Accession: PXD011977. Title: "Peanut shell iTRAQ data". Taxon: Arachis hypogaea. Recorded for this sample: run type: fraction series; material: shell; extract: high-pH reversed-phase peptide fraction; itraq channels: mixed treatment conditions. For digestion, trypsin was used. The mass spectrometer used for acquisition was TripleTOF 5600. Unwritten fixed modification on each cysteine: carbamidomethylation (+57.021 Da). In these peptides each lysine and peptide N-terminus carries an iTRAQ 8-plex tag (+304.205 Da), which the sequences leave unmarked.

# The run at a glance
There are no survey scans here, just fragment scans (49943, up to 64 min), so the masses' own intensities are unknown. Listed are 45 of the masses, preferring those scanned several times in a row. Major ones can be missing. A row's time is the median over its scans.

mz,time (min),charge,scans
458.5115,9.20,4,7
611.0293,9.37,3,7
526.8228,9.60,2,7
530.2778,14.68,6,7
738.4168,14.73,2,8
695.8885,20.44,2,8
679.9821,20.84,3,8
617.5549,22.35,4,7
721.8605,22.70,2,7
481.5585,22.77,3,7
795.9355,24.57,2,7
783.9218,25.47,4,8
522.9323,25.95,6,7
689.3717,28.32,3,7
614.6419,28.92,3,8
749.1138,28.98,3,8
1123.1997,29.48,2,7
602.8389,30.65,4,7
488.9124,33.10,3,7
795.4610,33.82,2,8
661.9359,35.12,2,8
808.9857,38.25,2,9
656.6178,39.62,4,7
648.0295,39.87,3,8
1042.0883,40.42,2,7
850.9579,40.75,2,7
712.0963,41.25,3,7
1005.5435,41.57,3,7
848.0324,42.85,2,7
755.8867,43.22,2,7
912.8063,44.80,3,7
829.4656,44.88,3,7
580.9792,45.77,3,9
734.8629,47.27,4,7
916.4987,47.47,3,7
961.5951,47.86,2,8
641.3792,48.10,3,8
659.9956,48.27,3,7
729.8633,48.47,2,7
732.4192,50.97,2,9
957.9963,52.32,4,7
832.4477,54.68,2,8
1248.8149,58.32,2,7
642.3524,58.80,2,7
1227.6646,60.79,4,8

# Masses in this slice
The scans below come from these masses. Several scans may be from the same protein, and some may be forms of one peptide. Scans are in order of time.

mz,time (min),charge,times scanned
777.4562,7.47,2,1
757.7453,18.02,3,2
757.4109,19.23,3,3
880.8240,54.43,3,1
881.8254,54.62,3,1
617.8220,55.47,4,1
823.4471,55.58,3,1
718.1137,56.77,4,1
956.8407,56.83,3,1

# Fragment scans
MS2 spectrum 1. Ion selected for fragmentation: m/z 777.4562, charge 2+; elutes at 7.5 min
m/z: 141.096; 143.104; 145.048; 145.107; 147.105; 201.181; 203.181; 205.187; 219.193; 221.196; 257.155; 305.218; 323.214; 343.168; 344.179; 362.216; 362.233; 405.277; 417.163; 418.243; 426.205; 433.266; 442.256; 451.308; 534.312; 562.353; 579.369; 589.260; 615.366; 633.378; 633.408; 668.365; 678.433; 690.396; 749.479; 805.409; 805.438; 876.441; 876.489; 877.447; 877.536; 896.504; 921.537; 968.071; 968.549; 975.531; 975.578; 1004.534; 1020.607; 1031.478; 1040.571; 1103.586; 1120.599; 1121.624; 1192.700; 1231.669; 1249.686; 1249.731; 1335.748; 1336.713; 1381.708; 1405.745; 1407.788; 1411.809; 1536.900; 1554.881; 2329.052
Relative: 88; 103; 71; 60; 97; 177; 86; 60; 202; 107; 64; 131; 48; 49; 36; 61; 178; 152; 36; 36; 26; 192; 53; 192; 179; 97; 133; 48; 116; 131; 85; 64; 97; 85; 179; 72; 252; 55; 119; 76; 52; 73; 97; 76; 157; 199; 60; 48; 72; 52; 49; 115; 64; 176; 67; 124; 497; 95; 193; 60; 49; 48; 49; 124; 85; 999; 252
Proposed peptide: GATVGDAVQK
Certainty: 0.99
From: Mitochondrial phosphate carrier protein (Ahy_B06g084556, A0A444YS77)
Interpreted peaks:
362.233,b1
405.277,a2
433.266,b2
451.308,y1
534.312,b3
562.353,y2-NH3
579.369,y2
615.366,b4-H2O
633.378,b4
678.433,y3
690.396,b5
749.479,y4
805.438,b6
876.489,b7
921.537,y6
975.531,b8
1020.607,y7
1103.586,b9
1121.624,y8
1192.700,y9

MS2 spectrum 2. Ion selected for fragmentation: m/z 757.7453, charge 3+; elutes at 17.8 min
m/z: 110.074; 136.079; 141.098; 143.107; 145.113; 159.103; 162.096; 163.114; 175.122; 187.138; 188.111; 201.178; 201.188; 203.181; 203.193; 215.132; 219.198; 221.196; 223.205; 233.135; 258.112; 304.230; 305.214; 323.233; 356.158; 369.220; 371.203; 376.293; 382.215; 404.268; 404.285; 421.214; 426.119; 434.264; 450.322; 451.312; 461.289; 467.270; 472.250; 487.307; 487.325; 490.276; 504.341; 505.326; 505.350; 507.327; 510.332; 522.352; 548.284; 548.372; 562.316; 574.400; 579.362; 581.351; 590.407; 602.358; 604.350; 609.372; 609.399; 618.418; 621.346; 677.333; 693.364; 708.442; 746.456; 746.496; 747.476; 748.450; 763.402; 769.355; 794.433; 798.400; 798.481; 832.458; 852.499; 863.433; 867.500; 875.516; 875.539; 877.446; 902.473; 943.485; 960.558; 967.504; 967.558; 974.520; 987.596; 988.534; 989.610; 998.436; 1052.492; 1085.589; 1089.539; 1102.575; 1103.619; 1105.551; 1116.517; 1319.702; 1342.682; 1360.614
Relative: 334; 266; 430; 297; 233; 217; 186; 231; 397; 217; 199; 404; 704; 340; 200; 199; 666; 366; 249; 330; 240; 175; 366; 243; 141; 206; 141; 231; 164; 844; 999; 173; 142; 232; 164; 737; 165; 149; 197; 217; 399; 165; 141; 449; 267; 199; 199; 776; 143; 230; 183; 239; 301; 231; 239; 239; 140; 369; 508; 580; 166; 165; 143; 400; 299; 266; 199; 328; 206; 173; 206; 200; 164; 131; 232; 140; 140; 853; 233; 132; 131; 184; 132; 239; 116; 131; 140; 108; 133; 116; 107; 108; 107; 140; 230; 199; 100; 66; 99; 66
Proposed peptide: VTIQEIDNSN[+0.9840]GSVSAK
Certainty: 0.60
Other candidates: VTIQEIDN[+0.9840]SNGSVSAK (0.15); VTIQEIDNSNGSVSAK with an M+1 precursor (0.10)
A deamidated peptide is hard to tell from a heavier isotope of the unmodified one.
From: Bet v I/Major latex protein domain-containing protein (Ahy_A08g040489, A0A445BZQ8)
Interpreted peaks (first sequence):
376.293,a1
404.285,b1
451.312,y1
487.325,b2-H2O
504.341,y2-H2O
505.326,b2
522.352,y2
590.407,a3
609.399,y3
618.418,b3
708.442,y4
746.456,b4
852.499,y6
875.516,b5
1085.589,b7-H2O
1103.619,b7

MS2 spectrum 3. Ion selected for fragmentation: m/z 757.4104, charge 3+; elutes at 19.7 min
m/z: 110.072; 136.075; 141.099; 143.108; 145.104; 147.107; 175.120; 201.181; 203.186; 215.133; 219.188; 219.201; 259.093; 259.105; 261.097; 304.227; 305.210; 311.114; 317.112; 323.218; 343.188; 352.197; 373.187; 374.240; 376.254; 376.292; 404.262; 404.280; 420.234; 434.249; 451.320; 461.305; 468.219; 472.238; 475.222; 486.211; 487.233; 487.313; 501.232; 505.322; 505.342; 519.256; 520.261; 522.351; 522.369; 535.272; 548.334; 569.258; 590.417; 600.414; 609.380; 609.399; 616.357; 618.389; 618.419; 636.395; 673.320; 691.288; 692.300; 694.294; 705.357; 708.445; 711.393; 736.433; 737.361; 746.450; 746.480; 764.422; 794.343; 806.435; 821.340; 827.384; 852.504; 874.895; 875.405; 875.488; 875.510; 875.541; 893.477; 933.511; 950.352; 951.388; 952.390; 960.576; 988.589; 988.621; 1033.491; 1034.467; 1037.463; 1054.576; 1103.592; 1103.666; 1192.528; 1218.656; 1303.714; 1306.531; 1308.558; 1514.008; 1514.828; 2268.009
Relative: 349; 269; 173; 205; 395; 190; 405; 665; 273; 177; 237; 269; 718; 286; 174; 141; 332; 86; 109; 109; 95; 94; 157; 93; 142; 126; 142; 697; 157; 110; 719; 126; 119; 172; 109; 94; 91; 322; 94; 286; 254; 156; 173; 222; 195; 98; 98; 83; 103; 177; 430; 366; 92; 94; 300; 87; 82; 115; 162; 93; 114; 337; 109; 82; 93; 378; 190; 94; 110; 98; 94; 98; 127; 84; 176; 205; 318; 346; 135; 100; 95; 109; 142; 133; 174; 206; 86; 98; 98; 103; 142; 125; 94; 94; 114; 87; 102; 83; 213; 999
Proposed peptide: VTIQEIDNSNGSVSAK
Certainty: 0.99
From: Bet v I/Major latex protein domain-containing protein (Ahy_A08g040489, A0A445BZQ8)
Interpreted peaks:
305.210,whole tag
376.292,a1
404.280,b1
451.320,y1
472.238,int TIQE
487.313,b2-H2O
505.322,b2
522.351,y2
590.417,a3
600.414,b3-H2O
609.380,y3
618.419,b3
708.445,y4
746.480,b4
852.504,y6
875.510,b5
988.589,b6

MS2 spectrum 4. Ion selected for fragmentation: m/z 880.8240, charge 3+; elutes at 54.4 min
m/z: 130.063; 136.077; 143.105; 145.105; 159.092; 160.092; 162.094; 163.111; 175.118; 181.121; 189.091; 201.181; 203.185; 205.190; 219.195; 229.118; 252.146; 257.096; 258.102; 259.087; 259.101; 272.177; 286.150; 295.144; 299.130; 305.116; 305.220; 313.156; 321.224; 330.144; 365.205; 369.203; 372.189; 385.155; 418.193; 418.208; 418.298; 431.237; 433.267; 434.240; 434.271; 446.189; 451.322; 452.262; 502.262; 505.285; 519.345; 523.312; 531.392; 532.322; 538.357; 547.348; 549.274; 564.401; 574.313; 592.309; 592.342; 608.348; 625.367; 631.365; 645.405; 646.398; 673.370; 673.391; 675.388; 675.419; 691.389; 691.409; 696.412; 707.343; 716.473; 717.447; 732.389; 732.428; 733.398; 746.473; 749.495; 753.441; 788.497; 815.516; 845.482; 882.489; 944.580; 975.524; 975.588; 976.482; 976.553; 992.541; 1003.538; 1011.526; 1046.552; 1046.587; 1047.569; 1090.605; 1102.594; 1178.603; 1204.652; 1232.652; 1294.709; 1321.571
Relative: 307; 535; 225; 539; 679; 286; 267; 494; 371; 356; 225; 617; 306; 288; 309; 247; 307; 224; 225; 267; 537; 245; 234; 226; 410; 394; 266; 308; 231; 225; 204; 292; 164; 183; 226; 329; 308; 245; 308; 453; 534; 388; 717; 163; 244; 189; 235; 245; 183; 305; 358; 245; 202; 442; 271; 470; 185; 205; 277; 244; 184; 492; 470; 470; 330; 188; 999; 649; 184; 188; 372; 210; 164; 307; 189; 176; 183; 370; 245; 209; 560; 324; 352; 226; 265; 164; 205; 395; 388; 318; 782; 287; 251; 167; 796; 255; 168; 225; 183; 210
Proposed peptide: EASVPSQVLMGILEEGASSK
Certainty: 0.99
From: non-specific serine/threonine protein kinase (Ahy_A08g039125, A0A445BVR8)
Interpreted peaks:
451.322,y1
505.285,b2
538.357,y2
574.313,b3-H2O
608.348,y3-NH3
673.391,b4-H2O
691.389,b4
696.412,y4
753.441,y5
882.489,y6
975.524,y16^2
1003.538,b7
1011.526,y7
1102.594,b8
1294.709,y10

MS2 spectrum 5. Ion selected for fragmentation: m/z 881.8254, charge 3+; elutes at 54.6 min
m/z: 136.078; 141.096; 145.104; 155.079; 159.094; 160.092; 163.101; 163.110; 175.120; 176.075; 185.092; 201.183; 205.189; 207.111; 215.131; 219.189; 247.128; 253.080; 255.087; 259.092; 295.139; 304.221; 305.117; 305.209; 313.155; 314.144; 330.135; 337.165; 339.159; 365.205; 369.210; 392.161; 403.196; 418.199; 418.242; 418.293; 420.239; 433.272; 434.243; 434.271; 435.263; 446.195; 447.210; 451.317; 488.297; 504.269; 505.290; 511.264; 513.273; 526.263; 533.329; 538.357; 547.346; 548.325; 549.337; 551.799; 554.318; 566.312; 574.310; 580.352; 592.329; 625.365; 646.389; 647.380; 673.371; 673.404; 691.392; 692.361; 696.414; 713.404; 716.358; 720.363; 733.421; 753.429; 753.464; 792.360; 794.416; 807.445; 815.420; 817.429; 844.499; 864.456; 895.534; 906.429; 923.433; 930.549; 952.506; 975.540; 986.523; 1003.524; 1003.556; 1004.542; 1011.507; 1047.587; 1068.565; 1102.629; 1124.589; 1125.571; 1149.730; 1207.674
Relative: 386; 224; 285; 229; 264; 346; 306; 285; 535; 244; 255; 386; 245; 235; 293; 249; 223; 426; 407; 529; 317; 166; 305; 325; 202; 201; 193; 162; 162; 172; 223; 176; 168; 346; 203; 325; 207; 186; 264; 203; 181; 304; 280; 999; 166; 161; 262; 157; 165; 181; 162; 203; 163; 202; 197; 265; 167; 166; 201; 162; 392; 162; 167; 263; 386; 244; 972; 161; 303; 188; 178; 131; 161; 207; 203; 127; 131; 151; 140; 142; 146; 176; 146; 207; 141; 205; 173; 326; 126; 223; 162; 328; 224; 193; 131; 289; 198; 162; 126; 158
Proposed peptide: EASVPSQVLMGILEEGASSK with an M+3 precursor
Certainty: 0.99
From: non-specific serine/threonine protein kinase (Ahy_A08g039125, A0A445BVR8)
Interpreted peaks:
305.209,whole tag
451.317,y1
505.290,b2
538.357,y2
574.310,b3-H2O
592.329,b3
673.371,b4-H2O
691.392,b4
696.414,y4
753.429,y5
864.456,y6-H2O
975.540,y16^2
986.523,b7-NH3
1003.524,b7
1011.507,y7
1068.565,y18^2
1124.589,y8

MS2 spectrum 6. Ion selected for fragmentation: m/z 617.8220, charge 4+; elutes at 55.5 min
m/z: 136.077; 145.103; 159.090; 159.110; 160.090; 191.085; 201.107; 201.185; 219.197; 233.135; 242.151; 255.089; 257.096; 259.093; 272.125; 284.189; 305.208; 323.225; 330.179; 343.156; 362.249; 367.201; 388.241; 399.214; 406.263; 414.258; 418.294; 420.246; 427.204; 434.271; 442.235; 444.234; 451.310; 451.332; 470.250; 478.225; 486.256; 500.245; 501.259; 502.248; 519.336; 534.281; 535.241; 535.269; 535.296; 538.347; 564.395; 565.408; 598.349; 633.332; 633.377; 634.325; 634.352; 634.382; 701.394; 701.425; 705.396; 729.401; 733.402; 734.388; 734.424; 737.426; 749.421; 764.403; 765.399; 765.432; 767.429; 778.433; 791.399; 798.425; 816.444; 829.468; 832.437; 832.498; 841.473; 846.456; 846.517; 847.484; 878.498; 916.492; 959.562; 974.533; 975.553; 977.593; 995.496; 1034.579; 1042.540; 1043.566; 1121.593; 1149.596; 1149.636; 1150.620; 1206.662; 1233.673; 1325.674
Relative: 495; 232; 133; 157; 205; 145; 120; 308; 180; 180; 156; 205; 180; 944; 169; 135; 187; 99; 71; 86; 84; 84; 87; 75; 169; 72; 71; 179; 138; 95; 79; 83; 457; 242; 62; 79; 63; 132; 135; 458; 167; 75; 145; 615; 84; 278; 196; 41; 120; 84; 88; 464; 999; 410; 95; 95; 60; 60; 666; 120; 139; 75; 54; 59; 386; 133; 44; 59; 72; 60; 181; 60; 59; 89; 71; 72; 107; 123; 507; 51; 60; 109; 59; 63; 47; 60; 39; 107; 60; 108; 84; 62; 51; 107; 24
Proposed peptide: TIDMLVGDIYGGLDYSK
Certainty: 0.99
From: Pantothenate kinase 2 (Ahy_B10g105304, A0A444X7N7)
Interpreted peaks:
136.077,Imm-Y
272.125,int VGD
406.263,b1
451.310,y1
519.336,b2
538.347,y2
634.382,b3
701.425,y3
765.399,b4
798.425,y4-H2O
816.444,y4
878.498,b5
959.562,b6-H2O
1034.579,b7
1043.566,y7
1149.596,b8

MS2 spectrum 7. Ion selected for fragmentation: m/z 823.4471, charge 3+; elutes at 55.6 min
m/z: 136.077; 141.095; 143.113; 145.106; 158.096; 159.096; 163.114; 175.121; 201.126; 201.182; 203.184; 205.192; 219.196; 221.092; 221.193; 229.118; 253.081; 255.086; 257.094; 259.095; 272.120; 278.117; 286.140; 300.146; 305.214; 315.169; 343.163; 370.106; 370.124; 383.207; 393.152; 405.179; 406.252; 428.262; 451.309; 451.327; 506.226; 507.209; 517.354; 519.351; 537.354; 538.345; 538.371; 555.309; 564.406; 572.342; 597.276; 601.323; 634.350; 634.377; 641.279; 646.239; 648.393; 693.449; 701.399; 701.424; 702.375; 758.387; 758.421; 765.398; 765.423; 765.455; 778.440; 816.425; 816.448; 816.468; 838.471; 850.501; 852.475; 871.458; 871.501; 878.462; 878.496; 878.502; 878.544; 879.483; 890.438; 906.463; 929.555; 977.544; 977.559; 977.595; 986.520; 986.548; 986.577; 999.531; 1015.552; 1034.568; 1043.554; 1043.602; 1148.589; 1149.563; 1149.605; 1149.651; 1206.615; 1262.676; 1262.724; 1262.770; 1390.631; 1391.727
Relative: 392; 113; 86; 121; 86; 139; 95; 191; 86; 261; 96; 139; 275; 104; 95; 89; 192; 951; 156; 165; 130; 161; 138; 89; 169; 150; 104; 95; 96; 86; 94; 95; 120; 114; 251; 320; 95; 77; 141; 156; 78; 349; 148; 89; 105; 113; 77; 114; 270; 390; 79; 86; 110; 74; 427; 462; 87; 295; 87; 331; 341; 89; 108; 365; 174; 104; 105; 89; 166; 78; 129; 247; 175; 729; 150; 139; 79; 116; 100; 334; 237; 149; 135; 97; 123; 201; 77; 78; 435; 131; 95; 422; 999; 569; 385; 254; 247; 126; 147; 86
The same neutral mass as scan 6, at another charge and at about the same time. Recurring here: scan 6's b3, b5, b7, b8, y2, y3, y4 and y7.
Proposed peptide: TIDMLVGDIYGGLDYSK
Certainty: 0.99
From: Pantothenate kinase 2 (Ahy_B10g105304, A0A444X7N7)
Interpreted peaks:
136.077,Imm-Y
286.140,int GDI
305.214,whole tag
343.163,int GGLD
451.327,y1
519.351,b2
538.345,y2
634.377,b3
701.424,y3
765.423,b4
816.448,y4
850.501,a5
852.475,y13^2
878.496,b5
977.559,b6
986.548,y6
1034.568,b7
1043.554,y7
1149.605,b8
1206.615,y8
1262.676,b9

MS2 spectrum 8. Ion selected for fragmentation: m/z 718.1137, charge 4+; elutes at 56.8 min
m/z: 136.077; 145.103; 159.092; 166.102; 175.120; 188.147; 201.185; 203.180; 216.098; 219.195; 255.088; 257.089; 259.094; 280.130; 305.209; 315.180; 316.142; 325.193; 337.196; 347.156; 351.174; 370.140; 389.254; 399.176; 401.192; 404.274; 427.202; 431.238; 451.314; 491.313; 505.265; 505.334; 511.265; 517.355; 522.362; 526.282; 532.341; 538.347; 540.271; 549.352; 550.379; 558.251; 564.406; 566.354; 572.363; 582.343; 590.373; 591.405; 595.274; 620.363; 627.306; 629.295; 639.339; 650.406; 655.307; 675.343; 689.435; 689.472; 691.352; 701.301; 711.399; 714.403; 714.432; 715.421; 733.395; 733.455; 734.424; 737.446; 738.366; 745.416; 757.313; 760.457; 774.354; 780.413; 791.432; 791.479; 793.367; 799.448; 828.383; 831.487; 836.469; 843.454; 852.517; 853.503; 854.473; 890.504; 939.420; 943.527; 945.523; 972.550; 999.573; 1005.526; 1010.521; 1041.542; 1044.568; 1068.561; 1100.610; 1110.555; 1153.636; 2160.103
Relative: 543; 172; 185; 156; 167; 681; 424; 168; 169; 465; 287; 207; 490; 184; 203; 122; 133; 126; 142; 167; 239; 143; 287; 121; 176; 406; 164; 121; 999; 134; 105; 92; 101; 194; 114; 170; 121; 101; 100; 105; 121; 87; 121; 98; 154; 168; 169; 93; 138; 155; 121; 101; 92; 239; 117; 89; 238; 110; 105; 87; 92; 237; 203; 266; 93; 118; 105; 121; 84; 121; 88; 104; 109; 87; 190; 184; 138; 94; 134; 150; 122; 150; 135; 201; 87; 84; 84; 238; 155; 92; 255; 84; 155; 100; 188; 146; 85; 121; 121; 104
Proposed peptide: VSVVYFYETN[+0.9840]FDSAVEPLDTIR
Certainty: 0.45
Other candidates: VSVVYFYETNFDSAVEPLDTIR with an M+1 precursor (0.45)
A deamidated peptide is hard to tell from a heavier isotope of the unmodified one.
From: Fe2OG dioxygenase domain-containing protein (Ahy_B01g052849, A0A445AQL0)
Interpreted peaks (first sequence):
136.077,Imm-Y
175.120,y1
389.254,y3
404.274,b1
491.313,b2
572.363,b3-H2O
590.373,b3
714.403,y6
843.454,y7
852.517,b5
999.573,b6
1100.610,y10

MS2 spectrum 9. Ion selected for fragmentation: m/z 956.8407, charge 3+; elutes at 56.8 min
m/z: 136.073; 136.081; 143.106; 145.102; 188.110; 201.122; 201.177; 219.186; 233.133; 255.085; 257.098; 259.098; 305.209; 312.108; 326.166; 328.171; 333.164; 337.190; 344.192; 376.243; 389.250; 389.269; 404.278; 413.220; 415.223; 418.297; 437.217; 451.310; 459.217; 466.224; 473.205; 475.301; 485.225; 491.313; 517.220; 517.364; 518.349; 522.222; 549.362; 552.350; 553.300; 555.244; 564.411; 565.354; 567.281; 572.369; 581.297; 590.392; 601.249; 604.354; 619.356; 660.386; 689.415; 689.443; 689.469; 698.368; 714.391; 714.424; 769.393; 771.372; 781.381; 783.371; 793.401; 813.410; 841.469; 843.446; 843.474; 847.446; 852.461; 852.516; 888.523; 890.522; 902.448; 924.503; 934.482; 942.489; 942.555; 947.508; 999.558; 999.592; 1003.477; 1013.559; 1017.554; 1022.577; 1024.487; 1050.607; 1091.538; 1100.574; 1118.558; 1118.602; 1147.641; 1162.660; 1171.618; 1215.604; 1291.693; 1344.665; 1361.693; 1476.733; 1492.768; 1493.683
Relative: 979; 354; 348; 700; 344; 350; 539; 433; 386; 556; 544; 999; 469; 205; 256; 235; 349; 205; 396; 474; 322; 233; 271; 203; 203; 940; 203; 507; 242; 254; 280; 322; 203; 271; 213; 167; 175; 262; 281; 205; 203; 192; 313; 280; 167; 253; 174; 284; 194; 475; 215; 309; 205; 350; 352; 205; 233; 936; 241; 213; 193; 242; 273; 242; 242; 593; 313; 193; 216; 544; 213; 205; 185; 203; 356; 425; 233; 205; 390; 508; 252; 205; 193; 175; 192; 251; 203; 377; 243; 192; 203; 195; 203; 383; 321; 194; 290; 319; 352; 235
Proposed peptide: VSVVYFYETNFDSAVEPLDTIR
Certainty: 0.99
From: Fe2OG dioxygenase domain-containing protein (Ahy_B01g052849, A0A445AQL0)
Interpreted peaks:
136.073,Imm-Y
389.250,y3
404.278,b1
413.220,y7-H2O^2
491.313,b2
572.369,b3-H2O
590.392,b3
689.443,b4
714.424,y6
843.446,y7
852.516,b5
924.503,y8-H2O
999.592,b6
1013.559,y9
1100.574,y10
1162.660,b7
1215.604,y11
1291.693,b8
1344.665,y12-H2O
1476.733,y13

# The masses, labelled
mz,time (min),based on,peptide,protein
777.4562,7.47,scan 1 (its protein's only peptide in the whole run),GATVGDAVQK,Mitochondrial phosphate carrier protein (A0A444YS77) (rests on one peptide)
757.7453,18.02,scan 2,VTIQEIDNSN[+0.9840]GSVSAK (uncertain),Bet v I/Major latex protein domain-containing protein (A0A445BZQ8)
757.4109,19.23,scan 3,VTIQEIDNSNGSVSAK,Bet v I/Major latex protein domain-containing protein (A0A445BZQ8)
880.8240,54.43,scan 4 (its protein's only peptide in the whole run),EASVPSQVLMGILEEGASSK,non-specific serine/threonine protein kinase (A0A445BVR8) (rests on one peptide)
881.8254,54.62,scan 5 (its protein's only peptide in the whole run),EASVPSQVLMGILEEGASSK with an M+3 precursor,non-specific serine/threonine protein kinase (A0A445BVR8) (rests on one peptide)
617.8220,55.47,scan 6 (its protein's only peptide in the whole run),TIDMLVGDIYGGLDYSK,Pantothenate kinase 2 (A0A444X7N7) (rests on one peptide)
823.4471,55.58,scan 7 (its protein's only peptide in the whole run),TIDMLVGDIYGGLDYSK,Pantothenate kinase 2 (A0A444X7N7) (rests on one peptide)
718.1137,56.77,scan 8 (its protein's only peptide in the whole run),VSVVYFYETN[+0.9840]FDSAVEPLDTIR (uncertain),Fe2OG dioxygenase domain-containing protein (A0A445AQL0) (rests on one peptide)
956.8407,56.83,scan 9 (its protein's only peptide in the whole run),VSVVYFYETNFDSAVEPLDTIR,Fe2OG dioxygenase domain-containing protein (A0A445AQL0) (rests on one peptide)